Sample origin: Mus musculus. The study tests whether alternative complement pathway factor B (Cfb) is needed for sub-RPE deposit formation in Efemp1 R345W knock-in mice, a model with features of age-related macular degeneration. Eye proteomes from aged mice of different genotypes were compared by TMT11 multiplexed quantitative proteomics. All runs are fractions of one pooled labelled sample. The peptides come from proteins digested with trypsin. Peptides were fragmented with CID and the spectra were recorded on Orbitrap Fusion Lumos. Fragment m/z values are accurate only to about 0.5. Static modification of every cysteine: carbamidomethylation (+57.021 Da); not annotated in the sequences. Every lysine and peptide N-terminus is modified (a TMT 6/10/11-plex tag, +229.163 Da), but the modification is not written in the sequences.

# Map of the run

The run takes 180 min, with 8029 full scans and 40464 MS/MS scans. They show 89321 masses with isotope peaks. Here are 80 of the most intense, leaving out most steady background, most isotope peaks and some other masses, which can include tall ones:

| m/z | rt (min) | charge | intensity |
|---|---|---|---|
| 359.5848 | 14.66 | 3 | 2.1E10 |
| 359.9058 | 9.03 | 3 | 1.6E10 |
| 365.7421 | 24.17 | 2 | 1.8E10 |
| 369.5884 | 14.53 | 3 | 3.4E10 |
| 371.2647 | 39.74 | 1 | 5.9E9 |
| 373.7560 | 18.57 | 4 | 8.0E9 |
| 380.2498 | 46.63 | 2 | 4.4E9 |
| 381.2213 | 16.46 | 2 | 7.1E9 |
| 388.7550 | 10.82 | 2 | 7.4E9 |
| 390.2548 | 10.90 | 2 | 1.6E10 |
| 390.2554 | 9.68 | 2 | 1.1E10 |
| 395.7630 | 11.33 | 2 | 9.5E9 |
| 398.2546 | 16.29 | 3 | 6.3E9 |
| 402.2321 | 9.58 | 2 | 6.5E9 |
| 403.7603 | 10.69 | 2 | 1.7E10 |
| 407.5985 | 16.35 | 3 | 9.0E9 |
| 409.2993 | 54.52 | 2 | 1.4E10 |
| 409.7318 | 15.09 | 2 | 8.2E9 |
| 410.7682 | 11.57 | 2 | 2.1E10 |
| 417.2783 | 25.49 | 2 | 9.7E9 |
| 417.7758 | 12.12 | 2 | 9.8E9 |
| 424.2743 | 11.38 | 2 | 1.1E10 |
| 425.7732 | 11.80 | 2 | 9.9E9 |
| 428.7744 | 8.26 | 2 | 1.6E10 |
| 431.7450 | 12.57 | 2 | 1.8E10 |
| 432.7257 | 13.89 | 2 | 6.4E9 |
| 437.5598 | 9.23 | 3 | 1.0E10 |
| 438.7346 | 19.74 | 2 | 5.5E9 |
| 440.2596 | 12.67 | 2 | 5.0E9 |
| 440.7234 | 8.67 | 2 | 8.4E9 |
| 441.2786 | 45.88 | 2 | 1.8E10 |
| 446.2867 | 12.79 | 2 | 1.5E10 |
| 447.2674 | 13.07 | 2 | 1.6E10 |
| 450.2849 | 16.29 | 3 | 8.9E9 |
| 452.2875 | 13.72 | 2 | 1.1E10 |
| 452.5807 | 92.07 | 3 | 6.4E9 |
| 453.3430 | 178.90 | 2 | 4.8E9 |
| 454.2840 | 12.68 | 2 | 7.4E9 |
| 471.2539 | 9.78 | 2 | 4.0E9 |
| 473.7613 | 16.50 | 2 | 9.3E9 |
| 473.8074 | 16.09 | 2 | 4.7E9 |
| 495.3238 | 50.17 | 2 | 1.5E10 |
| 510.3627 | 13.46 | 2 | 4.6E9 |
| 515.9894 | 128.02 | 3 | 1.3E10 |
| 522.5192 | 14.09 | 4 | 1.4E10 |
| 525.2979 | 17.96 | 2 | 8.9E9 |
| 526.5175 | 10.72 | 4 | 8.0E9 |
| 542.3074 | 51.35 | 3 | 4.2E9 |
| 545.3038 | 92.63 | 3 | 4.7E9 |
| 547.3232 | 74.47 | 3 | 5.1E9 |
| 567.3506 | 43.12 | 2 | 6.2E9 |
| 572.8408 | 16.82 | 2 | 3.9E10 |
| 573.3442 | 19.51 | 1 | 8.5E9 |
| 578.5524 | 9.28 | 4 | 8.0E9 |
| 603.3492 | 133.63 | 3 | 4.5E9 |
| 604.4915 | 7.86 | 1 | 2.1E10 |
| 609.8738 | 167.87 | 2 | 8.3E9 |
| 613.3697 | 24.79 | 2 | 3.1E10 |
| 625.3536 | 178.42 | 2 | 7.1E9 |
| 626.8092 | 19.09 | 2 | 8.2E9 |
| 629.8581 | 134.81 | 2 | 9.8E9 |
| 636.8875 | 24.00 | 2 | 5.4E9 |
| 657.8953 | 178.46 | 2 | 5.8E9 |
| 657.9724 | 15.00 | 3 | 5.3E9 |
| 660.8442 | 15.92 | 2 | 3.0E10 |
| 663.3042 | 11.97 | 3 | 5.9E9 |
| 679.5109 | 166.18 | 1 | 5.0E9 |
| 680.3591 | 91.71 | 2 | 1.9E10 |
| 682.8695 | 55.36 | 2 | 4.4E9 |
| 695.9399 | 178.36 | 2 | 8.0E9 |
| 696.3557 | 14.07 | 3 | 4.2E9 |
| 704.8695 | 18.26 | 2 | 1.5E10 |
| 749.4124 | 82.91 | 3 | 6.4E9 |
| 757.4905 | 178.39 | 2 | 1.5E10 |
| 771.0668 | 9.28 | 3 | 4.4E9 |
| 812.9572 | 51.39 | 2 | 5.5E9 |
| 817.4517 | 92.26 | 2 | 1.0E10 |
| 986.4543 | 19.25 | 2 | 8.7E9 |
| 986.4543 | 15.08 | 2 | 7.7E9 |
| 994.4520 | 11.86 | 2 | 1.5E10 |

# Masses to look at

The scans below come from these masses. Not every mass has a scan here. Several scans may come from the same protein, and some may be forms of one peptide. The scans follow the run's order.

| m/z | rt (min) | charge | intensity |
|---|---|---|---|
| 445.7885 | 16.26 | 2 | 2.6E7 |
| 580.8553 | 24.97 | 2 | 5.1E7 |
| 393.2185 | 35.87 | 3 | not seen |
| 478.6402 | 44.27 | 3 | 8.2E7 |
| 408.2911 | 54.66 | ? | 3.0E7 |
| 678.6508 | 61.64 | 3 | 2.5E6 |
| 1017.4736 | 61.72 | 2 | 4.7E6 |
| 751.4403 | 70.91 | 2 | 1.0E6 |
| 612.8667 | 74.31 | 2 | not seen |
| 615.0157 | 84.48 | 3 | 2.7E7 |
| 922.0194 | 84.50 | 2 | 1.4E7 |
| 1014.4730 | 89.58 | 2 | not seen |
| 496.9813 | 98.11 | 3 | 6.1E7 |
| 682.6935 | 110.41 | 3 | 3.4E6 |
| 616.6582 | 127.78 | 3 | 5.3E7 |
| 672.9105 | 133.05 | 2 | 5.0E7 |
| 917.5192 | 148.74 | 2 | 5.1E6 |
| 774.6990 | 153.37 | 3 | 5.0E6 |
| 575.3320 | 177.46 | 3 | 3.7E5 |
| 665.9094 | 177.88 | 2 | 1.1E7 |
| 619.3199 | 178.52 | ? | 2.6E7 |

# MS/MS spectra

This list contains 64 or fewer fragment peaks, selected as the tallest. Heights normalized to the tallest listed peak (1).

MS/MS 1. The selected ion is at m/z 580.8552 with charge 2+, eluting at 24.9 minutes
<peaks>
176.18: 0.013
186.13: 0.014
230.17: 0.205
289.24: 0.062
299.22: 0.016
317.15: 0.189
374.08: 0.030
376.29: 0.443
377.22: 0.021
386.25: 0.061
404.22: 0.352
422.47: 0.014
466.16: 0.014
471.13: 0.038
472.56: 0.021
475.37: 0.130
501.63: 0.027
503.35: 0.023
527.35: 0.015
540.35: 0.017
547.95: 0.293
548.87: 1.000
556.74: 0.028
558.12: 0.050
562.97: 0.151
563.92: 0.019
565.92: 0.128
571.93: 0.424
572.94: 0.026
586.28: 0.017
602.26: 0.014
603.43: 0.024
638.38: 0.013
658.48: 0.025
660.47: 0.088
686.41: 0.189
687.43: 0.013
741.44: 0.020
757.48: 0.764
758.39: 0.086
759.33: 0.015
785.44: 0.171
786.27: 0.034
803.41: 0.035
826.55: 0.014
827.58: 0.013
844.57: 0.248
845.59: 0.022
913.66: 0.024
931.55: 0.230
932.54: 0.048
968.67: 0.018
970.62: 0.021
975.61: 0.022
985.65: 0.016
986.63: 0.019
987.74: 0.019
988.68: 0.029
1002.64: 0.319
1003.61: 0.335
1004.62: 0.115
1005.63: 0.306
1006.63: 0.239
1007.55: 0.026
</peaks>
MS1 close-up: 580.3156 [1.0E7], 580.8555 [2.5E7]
Matched peaks: {"289.24": "a1", "317.15": "b1", "376.29": "y1 or a2", "386.25": "b2-H2O", "404.22": "b2", "475.37": "y2", "571.93": "prec-H2O 2+", "603.43": "y3", "660.47": "y4", "686.41": "b5", "687.43": "b5 iso1", "757.48": "y5", "758.39": "y5 iso1", "785.44": "b6", "786.27": "b6 iso1", "844.57": "y6", "845.59": "y6 iso1"}
First choice: SSPGQVK
Match confidence: near certain

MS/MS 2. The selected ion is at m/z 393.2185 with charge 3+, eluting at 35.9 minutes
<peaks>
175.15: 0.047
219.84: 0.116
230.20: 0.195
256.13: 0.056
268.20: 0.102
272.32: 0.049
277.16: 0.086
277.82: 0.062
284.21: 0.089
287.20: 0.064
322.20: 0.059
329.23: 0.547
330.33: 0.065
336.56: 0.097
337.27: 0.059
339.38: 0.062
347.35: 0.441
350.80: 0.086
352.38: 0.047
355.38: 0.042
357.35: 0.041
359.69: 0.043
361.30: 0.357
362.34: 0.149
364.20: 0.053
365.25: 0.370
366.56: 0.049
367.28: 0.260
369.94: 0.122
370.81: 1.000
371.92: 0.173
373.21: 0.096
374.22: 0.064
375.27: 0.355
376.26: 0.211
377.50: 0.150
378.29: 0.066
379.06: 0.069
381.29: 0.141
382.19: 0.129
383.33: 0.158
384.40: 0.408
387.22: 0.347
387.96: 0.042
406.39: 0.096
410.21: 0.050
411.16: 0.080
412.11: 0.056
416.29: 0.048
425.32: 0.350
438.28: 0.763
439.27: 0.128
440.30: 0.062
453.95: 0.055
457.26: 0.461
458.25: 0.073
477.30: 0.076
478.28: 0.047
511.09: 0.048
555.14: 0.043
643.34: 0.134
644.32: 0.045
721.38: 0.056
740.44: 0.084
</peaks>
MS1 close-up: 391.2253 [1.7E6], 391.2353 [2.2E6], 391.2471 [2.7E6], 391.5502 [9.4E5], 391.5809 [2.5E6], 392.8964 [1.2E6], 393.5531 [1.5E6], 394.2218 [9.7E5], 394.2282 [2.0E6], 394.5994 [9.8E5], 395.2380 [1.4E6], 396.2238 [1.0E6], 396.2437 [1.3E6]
Matched peaks: {"175.15": "y1", "219.84": "b2 2+", "268.20": "b3 2+", "272.32": "y2", "322.20": "y5 2+", "329.23": "y3", "361.30": "b4 2+", "367.28": "b1", "370.81": "y6 2+", "387.22": "prec-H2O 3+", "406.39": "y7 2+", "425.32": "b5 2+", "438.28": "b2", "439.27": "b2 iso1", "453.95": "b6 2+", "457.26": "y4", "458.25": "y4 iso1", "643.34": "y5", "644.32": "y5 iso1", "721.38": "b4", "740.44": "y6"}
First choice: HAPWQGPR
Match confidence: near certain

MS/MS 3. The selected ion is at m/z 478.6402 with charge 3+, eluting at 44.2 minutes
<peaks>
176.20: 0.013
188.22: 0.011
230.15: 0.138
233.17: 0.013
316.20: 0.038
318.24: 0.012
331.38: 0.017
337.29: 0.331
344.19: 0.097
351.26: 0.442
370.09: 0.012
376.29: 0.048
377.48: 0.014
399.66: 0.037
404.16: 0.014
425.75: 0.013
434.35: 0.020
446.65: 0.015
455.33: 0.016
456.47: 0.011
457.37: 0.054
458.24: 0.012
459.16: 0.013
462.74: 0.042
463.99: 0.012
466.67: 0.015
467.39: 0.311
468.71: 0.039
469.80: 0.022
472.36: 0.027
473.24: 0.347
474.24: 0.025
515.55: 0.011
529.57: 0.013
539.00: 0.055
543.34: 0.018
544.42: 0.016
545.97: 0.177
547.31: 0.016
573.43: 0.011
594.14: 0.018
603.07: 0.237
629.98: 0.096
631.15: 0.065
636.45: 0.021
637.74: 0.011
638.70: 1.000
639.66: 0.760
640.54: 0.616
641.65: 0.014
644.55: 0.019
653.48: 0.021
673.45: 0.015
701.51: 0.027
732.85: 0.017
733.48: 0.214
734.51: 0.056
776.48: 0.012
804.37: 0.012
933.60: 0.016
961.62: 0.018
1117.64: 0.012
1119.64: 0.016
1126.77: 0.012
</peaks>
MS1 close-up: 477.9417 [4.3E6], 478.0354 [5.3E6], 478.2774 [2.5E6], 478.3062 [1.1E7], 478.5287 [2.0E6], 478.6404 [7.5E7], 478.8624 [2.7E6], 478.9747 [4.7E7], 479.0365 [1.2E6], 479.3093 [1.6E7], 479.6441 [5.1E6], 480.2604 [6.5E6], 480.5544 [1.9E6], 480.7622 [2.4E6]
Matched peaks: none made
First choice: not identified

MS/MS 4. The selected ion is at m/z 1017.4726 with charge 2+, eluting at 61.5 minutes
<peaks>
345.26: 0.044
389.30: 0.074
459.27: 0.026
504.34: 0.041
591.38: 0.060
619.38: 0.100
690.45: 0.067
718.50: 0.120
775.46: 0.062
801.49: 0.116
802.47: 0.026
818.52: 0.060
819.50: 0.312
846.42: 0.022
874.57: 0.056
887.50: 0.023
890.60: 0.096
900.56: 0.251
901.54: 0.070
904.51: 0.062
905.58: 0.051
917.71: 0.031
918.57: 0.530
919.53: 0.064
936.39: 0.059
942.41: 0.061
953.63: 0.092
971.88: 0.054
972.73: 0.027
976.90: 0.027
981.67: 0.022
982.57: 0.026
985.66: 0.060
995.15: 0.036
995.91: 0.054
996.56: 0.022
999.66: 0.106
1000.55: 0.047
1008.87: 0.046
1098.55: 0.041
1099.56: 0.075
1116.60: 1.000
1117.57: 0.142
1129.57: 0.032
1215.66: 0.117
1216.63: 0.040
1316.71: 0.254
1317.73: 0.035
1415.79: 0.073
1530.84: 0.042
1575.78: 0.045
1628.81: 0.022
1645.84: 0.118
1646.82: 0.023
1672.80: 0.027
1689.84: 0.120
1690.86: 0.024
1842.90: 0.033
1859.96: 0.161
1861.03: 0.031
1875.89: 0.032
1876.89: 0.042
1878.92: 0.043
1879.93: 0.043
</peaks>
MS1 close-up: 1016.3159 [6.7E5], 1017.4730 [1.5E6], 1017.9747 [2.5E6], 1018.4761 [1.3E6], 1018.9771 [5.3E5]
Matched peaks: {"345.26": "b1", "389.30": "y3", "459.27": "b2", "504.34": "y4", "591.38": "a3", "619.38": "b3", "690.45": "a4", "718.50": "b4", "801.49": "b5-H2O", "818.52": "y7", "819.50": "b5", "887.50": "y8-H2O", "890.60": "a6", "900.56": "b6-H2O", "918.57": "b6", "919.53": "b6 iso1", "1098.55": "y10-H2O", "1099.56": "y10-NH3", "1116.60": "y10", "1117.57": "y10 iso1", "1129.57": "b8", "1215.66": "y11", "1316.71": "y12", "1317.73": "y12 iso1", "1415.79": "y13", "1530.84": "b12", "1575.78": "y14", "1628.81": "b13-NH3", "1645.84": "b13", "1646.82": "b13 iso1", "1672.80": "y15-NH3", "1689.84": "y15", "1690.86": "y15 iso1", "1842.90": "b15-NH3", "1859.96": "b15", "1861.03": "b15 iso1"}
First choice: DNCVTVPNSGQEDVDR
Match confidence: near certain

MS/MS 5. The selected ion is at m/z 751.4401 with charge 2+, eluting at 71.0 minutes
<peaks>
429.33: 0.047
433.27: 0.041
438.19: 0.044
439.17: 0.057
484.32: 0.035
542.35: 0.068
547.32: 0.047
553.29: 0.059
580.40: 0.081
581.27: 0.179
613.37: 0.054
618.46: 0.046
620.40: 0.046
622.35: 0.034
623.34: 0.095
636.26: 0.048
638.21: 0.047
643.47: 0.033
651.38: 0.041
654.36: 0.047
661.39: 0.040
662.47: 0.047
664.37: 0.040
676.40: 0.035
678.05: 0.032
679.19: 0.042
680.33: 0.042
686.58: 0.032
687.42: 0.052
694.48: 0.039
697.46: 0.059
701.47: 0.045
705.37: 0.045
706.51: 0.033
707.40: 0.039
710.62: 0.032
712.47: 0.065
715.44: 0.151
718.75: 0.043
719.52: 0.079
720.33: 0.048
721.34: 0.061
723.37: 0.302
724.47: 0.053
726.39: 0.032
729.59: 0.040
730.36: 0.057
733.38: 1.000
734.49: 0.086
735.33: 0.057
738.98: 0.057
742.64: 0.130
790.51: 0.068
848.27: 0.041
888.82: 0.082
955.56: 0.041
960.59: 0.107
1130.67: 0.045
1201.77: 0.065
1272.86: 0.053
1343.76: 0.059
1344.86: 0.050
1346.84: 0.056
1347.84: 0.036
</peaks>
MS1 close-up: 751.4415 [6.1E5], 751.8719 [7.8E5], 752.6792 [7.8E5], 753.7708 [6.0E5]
Matched peaks: {"429.33": "b3", "433.27": "y2", "542.35": "b4", "547.32": "y3", "613.37": "b5", "676.40": "y4", "694.48": "b6-H2O", "712.47": "b6", "742.64": "prec-H2O 2+", "790.51": "y5", "955.56": "b8", "960.59": "y7", "1130.67": "y9", "1201.77": "y10"}
First choice: AAGIAVNENGK
Match confidence: very likely

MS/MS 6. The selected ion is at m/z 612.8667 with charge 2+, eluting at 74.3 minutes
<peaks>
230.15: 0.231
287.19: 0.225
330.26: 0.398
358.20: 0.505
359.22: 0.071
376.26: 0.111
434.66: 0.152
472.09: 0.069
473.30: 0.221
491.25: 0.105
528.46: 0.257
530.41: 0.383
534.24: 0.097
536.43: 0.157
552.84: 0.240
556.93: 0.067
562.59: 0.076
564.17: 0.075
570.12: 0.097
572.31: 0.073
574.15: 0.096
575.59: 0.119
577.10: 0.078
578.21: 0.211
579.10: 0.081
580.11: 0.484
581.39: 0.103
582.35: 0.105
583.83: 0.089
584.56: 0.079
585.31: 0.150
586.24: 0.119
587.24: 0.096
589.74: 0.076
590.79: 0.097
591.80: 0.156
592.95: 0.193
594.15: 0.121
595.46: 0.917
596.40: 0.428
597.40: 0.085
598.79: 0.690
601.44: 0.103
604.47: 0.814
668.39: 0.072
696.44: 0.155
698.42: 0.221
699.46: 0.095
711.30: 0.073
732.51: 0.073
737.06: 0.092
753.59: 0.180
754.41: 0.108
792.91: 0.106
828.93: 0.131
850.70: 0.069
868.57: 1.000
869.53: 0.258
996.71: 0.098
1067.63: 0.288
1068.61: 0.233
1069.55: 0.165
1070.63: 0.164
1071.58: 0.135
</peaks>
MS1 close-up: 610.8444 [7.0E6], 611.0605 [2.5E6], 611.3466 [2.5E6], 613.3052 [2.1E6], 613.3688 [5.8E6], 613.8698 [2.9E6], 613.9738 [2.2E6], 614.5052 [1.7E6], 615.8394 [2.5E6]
Matched peaks: none made
First choice: unidentified

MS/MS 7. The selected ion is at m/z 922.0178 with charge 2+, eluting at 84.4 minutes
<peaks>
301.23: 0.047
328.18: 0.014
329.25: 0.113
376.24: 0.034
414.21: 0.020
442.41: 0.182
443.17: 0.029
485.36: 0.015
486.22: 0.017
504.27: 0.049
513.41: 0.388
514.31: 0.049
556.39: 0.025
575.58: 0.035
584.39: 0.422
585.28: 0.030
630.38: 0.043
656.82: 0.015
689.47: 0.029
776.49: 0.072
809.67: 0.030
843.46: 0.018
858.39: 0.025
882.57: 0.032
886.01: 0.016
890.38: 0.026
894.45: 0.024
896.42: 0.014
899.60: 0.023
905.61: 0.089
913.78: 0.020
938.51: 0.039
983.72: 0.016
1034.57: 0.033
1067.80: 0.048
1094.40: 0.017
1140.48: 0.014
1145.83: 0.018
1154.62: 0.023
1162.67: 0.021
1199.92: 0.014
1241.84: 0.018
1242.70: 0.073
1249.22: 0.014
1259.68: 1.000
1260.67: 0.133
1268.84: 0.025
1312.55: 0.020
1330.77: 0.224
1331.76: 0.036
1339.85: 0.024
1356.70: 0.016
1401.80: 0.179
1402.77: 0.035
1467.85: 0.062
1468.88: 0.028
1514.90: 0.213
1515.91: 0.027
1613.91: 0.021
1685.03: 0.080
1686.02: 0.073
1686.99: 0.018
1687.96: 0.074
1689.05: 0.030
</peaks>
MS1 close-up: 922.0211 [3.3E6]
Matched peaks: {"301.23": "a1", "329.25": "b1", "376.24": "y1", "442.41": "b2", "504.27": "y2", "513.41": "b3", "514.31": "b3 iso1", "556.39": "a4", "575.58": "y3", "584.39": "b4", "585.28": "b4 iso1", "630.38": "y9 2+", "689.47": "y4", "776.49": "y5", "809.67": "b6", "905.61": "y6", "938.51": "b7", "1034.57": "y7", "1067.80": "b8", "1154.62": "b9", "1162.67": "y8", "1242.70": "y9-NH3", "1259.68": "y9", "1260.67": "y9 iso1", "1268.84": "b10", "1330.77": "y10", "1331.76": "y10 iso1", "1339.85": "b11", "1401.80": "y11", "1402.77": "y11 iso1", "1467.85": "b12", "1468.88": "b12 iso1", "1514.90": "y12", "1515.91": "y12 iso1"}
First choice: VLAAPQEESNAQK
Match confidence: near certain

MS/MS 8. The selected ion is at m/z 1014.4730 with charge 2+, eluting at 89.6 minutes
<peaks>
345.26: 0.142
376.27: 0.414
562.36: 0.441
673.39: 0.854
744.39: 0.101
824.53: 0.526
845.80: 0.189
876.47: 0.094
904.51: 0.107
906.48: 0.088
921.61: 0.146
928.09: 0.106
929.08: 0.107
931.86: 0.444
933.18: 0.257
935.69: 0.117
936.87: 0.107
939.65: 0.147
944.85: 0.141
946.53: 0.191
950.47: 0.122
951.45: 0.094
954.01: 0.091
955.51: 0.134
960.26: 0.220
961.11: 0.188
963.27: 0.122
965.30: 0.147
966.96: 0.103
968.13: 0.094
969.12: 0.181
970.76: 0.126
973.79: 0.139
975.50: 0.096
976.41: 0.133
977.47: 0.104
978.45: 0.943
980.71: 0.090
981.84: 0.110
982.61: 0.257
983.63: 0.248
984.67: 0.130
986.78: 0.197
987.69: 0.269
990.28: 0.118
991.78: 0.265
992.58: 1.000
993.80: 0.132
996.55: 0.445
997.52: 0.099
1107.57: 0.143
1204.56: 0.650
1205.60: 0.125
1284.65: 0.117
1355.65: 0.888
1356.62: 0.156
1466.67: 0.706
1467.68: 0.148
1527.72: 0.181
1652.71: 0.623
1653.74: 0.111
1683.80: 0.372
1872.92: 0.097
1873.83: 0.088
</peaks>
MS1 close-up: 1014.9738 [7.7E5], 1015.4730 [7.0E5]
Matched peaks: {"345.26": "b1", "376.27": "y1", "562.36": "y3", "673.39": "b5", "744.39": "b6", "824.53": "y5", "876.47": "a7", "904.51": "b7", "939.65": "y6", "996.55": "y7", "997.52": "y7 iso1", "1107.57": "y8-NH3", "1204.56": "b10", "1205.60": "b10 iso1", "1284.65": "y9", "1355.65": "y10", "1356.62": "y10 iso1", "1466.67": "b12", "1467.68": "b12 iso1", "1527.72": "y12", "1652.71": "b14", "1653.74": "b14 iso1", "1683.80": "y14"}
First choice: DGVGDACQGDFDADK
Match confidence: near certain

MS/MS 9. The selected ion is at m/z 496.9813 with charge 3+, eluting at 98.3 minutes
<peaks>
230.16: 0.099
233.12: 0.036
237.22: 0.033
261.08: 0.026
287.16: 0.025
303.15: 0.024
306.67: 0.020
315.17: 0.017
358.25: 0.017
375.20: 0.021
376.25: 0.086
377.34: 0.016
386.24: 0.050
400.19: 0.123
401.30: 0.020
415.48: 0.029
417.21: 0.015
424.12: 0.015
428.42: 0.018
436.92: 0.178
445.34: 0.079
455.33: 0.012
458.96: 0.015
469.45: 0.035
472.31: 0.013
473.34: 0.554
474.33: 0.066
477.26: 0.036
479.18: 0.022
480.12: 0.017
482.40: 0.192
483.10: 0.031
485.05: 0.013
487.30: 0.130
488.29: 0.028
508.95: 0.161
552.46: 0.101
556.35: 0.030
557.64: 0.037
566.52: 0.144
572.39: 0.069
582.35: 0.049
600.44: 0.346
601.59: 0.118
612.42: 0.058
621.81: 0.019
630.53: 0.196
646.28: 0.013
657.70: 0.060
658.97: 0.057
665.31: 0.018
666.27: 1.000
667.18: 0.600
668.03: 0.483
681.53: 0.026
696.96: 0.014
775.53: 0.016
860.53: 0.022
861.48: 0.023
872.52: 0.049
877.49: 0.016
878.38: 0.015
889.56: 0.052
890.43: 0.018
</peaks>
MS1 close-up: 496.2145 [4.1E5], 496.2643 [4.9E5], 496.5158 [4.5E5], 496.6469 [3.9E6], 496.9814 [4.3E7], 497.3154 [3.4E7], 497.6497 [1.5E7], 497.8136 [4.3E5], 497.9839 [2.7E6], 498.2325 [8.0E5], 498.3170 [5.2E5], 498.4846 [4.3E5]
Matched peaks: {"237.22": "y2 2+", "287.16": "b1", "376.25": "y1", "377.34": "y1 iso1", "386.24": "b2", "445.34": "y5 2+", "473.34": "y2", "474.33": "y2 iso1", "487.30": "b3", "488.29": "b3 iso1", "508.95": "b7 2+", "552.46": "y7 2+", "582.35": "b4-H2O", "600.44": "b4", "601.59": "b4 iso1", "612.42": "y3-NH3", "860.53": "b6", "872.52": "y5-NH3", "889.56": "y5", "890.43": "y5 iso1"}
First choice: GVTIPYRPK
Match confidence: very likely
Could also be: QDVSKPK, long shot

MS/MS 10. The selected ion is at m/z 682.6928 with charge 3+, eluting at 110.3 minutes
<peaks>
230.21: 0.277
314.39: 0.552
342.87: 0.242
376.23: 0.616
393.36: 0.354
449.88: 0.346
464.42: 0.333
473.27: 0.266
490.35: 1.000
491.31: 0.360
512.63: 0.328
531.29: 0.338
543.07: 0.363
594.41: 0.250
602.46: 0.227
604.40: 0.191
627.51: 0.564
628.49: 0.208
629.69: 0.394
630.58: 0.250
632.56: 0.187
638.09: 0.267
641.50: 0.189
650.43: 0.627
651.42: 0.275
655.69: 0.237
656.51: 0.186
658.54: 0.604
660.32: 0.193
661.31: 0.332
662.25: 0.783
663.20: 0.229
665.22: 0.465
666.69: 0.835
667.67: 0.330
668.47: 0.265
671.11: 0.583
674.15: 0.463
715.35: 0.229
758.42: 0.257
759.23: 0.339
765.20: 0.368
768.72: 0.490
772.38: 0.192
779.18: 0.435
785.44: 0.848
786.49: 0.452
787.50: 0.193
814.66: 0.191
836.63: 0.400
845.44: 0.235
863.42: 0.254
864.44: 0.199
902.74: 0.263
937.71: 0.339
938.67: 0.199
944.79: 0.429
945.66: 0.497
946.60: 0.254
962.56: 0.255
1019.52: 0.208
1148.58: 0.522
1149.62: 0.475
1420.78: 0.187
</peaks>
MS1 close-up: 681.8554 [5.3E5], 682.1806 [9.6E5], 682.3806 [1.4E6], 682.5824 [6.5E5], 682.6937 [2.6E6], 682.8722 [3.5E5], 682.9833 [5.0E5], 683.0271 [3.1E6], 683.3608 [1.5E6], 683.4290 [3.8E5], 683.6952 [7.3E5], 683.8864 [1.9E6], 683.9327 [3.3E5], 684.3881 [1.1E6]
Matched peaks: {"314.39": "y3 2+", "342.87": "y4 2+", "376.23": "y1", "393.36": "y5 2+", "449.88": "y6 2+", "490.35": "y2", "491.31": "y2 iso1", "531.29": "b2", "543.07": "y8 2+", "604.40": "a3", "627.51": "y3", "628.49": "y3 iso1", "758.42": "y13 2+ or b5-H2O", "779.18": "b13 2+", "785.44": "y5", "786.49": "y5 iso1", "845.44": "b6-H2O", "863.42": "b6", "962.56": "b7", "1019.52": "b8", "1148.58": "b9", "1149.62": "b9 iso1"}
First choice: WDTGSSVGEITGHNK
Match confidence: near certain

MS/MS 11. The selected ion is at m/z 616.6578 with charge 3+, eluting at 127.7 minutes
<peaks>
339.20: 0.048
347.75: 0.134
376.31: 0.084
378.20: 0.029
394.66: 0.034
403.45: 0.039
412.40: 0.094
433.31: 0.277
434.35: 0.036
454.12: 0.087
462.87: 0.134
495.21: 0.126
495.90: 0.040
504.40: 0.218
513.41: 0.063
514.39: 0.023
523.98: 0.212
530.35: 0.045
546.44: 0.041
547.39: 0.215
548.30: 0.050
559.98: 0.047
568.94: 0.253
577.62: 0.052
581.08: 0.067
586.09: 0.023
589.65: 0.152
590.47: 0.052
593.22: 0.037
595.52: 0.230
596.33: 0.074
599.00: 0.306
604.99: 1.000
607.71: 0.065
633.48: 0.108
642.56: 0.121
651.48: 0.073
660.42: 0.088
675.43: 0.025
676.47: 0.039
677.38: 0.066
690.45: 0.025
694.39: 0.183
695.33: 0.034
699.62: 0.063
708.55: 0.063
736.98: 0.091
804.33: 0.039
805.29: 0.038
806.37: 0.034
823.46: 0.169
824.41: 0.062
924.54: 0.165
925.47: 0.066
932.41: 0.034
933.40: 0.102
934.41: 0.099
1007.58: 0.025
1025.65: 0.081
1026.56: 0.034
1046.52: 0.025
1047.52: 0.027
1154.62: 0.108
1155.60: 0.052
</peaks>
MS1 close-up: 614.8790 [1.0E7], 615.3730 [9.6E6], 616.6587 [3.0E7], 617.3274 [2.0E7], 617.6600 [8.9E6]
Matched peaks: {"347.75": "y4 2+", "376.31": "y1", "412.40": "y5 2+", "433.31": "y2", "434.35": "y2 iso1", "462.87": "y6 2+ or b5 2+", "504.40": "b6-H2O 2+ or y7-H2O 2+", "547.39": "y3", "548.30": "y3 iso1", "568.94": "b7-H2O 2+", "660.42": "b3", "676.47": "y4-H2O", "677.38": "y4-NH3", "694.39": "y4", "695.33": "y4 iso1", "708.55": "b9 2+", "736.98": "b10 2+", "823.46": "y5 or b4", "924.54": "y6 or b5", "1025.65": "b6 or y7", "1154.62": "b7", "1155.60": "b7 iso1"}
First choice: W(diox)VIYTTEM(ox)NGK
Match confidence: likely

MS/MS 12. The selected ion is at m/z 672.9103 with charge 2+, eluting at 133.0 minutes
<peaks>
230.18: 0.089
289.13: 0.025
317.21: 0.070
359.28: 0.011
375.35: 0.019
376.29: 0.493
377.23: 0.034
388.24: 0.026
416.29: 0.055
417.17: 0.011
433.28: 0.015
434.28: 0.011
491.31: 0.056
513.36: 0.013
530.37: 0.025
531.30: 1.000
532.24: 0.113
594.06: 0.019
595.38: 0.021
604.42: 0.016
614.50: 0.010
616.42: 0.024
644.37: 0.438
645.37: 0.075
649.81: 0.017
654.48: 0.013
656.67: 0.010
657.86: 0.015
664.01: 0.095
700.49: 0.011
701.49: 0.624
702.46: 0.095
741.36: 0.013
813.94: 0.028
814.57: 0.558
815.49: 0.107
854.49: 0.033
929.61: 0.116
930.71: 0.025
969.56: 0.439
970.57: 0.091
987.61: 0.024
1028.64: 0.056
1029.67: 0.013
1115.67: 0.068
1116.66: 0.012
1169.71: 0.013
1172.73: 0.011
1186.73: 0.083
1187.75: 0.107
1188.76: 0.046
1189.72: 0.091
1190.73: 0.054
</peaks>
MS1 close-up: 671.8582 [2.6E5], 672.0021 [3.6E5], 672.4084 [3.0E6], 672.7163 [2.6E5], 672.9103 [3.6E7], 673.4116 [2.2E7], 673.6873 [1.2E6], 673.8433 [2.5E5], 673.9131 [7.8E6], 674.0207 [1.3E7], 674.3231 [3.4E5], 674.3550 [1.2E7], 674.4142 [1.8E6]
Matched peaks: {"376.29": "y1", "377.23": "y1 iso1", "491.31": "y2", "531.30": "b3", "532.24": "b3 iso1", "604.42": "y3", "616.42": "a4", "644.37": "b4", "645.37": "b4 iso1", "664.01": "prec-H2O 2+", "701.49": "y4", "702.46": "y4 iso1", "814.57": "y5", "815.49": "y5 iso1", "854.49": "b6", "969.56": "b7", "970.57": "b7 iso1"}
First choice: TAELPLDK
Match confidence: near certain

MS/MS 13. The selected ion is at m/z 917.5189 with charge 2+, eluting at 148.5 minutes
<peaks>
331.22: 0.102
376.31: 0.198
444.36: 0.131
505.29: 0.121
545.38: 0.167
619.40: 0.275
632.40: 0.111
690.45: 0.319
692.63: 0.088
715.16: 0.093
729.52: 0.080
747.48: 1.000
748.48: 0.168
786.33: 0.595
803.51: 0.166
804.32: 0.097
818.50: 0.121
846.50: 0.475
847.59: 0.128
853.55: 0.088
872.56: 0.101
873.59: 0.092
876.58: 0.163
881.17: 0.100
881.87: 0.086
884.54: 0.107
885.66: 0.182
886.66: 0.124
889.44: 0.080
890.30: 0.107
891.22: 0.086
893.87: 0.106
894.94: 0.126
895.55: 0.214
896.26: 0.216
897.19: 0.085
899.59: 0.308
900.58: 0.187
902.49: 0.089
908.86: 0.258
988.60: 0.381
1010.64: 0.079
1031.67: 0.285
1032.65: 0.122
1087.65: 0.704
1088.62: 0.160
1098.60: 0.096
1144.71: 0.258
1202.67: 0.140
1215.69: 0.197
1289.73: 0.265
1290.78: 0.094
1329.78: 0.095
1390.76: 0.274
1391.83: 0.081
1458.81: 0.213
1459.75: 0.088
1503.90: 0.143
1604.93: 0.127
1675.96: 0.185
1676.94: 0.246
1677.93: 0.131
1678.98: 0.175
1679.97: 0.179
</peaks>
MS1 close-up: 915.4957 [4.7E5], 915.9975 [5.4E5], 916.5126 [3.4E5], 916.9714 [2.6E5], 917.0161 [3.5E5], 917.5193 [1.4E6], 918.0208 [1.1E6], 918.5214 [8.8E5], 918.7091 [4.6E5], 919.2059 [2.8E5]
Matched peaks: {"331.22": "b1", "376.31": "y1", "444.36": "b2", "505.29": "y2", "545.38": "b3", "619.40": "y3", "632.40": "b4", "690.45": "y4", "729.52": "b5-H2O", "747.48": "b5", "748.48": "b5 iso1", "803.51": "y5", "804.32": "y5 iso1", "818.50": "a6", "846.50": "b6", "847.59": "b6 iso1", "889.44": "a7", "899.59": "b7-H2O or y6-H2O", "988.60": "y7", "1031.67": "b8", "1032.65": "b8 iso1", "1087.65": "y8", "1088.62": "y8 iso1", "1144.71": "b9", "1202.67": "y9", "1215.69": "b10", "1289.73": "y10", "1290.78": "y10 iso1", "1329.78": "b11", "1390.76": "y11", "1391.83": "y11 iso1", "1458.81": "b12", "1459.75": "b12 iso1", "1503.90": "y12"}
First choice: TLTSDVANLANEK
Match confidence: near certain

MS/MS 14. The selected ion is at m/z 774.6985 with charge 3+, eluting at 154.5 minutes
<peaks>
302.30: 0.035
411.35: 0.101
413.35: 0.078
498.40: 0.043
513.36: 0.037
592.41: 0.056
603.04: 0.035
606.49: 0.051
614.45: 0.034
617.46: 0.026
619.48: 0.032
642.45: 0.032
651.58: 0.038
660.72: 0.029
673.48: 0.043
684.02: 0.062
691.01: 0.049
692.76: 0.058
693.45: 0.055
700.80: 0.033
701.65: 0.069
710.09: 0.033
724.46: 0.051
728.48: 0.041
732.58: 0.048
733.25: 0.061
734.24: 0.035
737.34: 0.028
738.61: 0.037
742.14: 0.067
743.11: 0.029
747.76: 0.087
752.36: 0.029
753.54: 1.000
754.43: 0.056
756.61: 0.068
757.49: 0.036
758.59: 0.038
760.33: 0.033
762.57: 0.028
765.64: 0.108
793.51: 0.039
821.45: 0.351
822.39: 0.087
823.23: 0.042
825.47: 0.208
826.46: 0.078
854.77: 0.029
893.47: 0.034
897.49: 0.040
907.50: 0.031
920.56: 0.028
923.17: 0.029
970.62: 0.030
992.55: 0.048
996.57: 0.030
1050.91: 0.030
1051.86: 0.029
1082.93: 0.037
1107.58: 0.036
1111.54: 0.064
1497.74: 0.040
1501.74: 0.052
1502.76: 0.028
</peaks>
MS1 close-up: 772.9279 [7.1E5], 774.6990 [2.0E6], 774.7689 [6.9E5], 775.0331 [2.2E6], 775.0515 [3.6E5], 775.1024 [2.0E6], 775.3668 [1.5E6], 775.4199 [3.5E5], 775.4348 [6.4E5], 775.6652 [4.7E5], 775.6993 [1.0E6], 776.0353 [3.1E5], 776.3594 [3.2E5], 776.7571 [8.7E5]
Matched peaks: {"411.35": "y6 2+", "498.40": "y3", "592.41": "b3", "606.49": "y10 2+", "724.46": "y5", "821.45": "y6", "822.39": "y6 iso1", "897.49": "b5", "920.56": "y7", "996.57": "b6", "1111.54": "b7", "1501.74": "b11", "1502.76": "b11 iso1"}
First choice: NTFW(kyn)DVDGSM(ox)VPPEWHR
Match confidence: likely

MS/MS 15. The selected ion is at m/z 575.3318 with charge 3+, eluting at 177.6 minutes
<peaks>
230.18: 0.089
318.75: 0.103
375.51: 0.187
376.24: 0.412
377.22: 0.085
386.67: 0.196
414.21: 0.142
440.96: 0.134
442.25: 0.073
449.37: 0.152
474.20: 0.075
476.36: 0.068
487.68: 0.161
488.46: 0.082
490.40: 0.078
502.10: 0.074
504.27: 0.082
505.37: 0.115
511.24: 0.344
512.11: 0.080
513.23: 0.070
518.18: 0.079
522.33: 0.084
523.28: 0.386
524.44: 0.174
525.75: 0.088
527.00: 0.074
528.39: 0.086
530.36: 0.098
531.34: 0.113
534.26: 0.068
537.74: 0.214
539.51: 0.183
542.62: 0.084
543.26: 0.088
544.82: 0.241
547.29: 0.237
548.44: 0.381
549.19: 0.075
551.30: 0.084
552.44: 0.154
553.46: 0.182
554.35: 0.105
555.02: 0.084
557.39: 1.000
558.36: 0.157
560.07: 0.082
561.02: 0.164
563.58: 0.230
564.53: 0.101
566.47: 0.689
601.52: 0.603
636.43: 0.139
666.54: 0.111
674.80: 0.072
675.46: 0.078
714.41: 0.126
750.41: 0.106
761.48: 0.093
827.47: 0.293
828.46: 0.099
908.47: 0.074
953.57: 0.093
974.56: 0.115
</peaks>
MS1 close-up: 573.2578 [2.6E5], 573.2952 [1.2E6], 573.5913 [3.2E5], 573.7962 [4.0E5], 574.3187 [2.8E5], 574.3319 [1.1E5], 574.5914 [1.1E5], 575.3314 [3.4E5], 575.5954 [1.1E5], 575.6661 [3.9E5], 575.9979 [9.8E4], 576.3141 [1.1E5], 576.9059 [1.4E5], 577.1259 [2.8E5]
Matched peaks: {"318.75": "y3 2+", "376.24": "y1", "377.22": "y1 iso1", "414.21": "b5 2+", "449.37": "y5 2+", "487.68": "b6 2+", "523.28": "y2", "524.44": "y2 iso1", "544.82": "b7 2+", "601.52": "b8 2+", "636.43": "y3", "674.80": "b9 2+", "714.41": "b4", "750.41": "y4", "827.47": "b5", "828.46": "b5 iso1", "974.56": "b6"}
First choice: LQDQIFNLM(ox)K
Match confidence: near certain

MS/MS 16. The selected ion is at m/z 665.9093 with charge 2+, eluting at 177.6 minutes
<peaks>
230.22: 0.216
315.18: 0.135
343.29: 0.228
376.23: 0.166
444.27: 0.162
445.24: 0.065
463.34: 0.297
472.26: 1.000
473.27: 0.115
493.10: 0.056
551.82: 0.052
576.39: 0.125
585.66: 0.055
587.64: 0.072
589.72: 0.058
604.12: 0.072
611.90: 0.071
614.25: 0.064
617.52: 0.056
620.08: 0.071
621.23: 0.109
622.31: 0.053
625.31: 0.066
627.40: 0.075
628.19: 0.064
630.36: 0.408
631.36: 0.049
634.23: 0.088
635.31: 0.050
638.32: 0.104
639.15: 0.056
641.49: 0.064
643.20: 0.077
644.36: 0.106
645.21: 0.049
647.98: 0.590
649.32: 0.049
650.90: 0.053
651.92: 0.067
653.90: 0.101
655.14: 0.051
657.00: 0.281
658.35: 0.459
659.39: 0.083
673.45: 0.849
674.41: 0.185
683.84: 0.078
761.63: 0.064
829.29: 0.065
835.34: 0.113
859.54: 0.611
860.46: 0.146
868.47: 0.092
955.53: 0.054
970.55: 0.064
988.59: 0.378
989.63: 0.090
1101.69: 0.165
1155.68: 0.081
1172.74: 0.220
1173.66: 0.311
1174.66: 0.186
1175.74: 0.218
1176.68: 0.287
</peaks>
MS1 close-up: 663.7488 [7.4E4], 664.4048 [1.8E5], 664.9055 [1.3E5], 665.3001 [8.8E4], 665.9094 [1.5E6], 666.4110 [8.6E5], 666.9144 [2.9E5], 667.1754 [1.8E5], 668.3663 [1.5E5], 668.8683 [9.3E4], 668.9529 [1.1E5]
Matched peaks: {"315.18": "a1", "343.29": "b1", "376.23": "y1", "444.27": "a2", "463.34": "y2", "472.26": "b2", "473.27": "b2 iso1", "576.39": "y3", "630.36": "a3", "657.00": "prec-H2O 2+", "658.35": "b3", "659.39": "b3 iso1", "673.45": "y4", "674.41": "y4 iso1", "859.54": "y5", "860.46": "y5 iso1", "868.47": "b5", "955.53": "b6", "970.55": "y6-H2O", "988.59": "y6", "989.63": "y6 iso1"}
First choice: LEWPLSK
Match confidence: near certain

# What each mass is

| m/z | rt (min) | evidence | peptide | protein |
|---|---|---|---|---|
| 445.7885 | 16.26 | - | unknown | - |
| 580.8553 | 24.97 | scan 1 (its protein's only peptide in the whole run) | SSPGQVK | Akr1b7 (rests on one peptide) |
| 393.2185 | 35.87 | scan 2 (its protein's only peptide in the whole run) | HAPWQGPR | Tns2 (rests on one peptide) |
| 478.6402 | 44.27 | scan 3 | unknown | - |
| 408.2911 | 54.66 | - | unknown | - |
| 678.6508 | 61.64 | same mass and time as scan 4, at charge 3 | DNCVTVPNSGQEDVDR | Comp |
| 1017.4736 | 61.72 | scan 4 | DNCVTVPNSGQEDVDR | Comp |
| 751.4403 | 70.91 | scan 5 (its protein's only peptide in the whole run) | AAGIAVNENGK | Fbxo10 (rests on one peptide) |
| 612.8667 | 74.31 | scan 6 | unknown | - |
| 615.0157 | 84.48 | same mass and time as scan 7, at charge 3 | VLAAPQEESNAQK | Ldah |
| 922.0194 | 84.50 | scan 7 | VLAAPQEESNAQK | Ldah |
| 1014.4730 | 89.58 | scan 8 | DGVGDACQGDFDADK | Comp |
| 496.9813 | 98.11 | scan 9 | GVTIPYRPK | - |
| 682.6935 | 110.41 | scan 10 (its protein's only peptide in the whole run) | WDTGSSVGEITGHNK | Wdr1 (rests on one peptide) |
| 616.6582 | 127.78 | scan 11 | W(diox)VIYTTEM(ox)NGK (uncertain) | Ndufa12, if the peptide is right |
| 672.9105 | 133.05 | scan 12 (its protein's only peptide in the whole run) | TAELPLDK | Mtf2 (rests on one peptide) |
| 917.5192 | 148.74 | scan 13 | TLTSDVANLANEK | Rock2 |
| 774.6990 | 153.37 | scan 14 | NTFW(kyn)DVDGSM(ox)VPPEWHR (uncertain) | Ndufa12, if the peptide is right |
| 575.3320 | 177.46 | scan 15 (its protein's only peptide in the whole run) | LQDQIFNLM(ox)K | Rgs10 (rests on one peptide) |
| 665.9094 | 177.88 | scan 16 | LEWPLSK | Glod4 |
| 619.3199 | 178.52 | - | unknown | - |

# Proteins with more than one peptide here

- Scans 4 and 8: 2 peptides of Cartilage oligomeric matrix protein (Comp, Q9R0G6). These scans cover residues 288-303 and 496-510 of its 755 residues.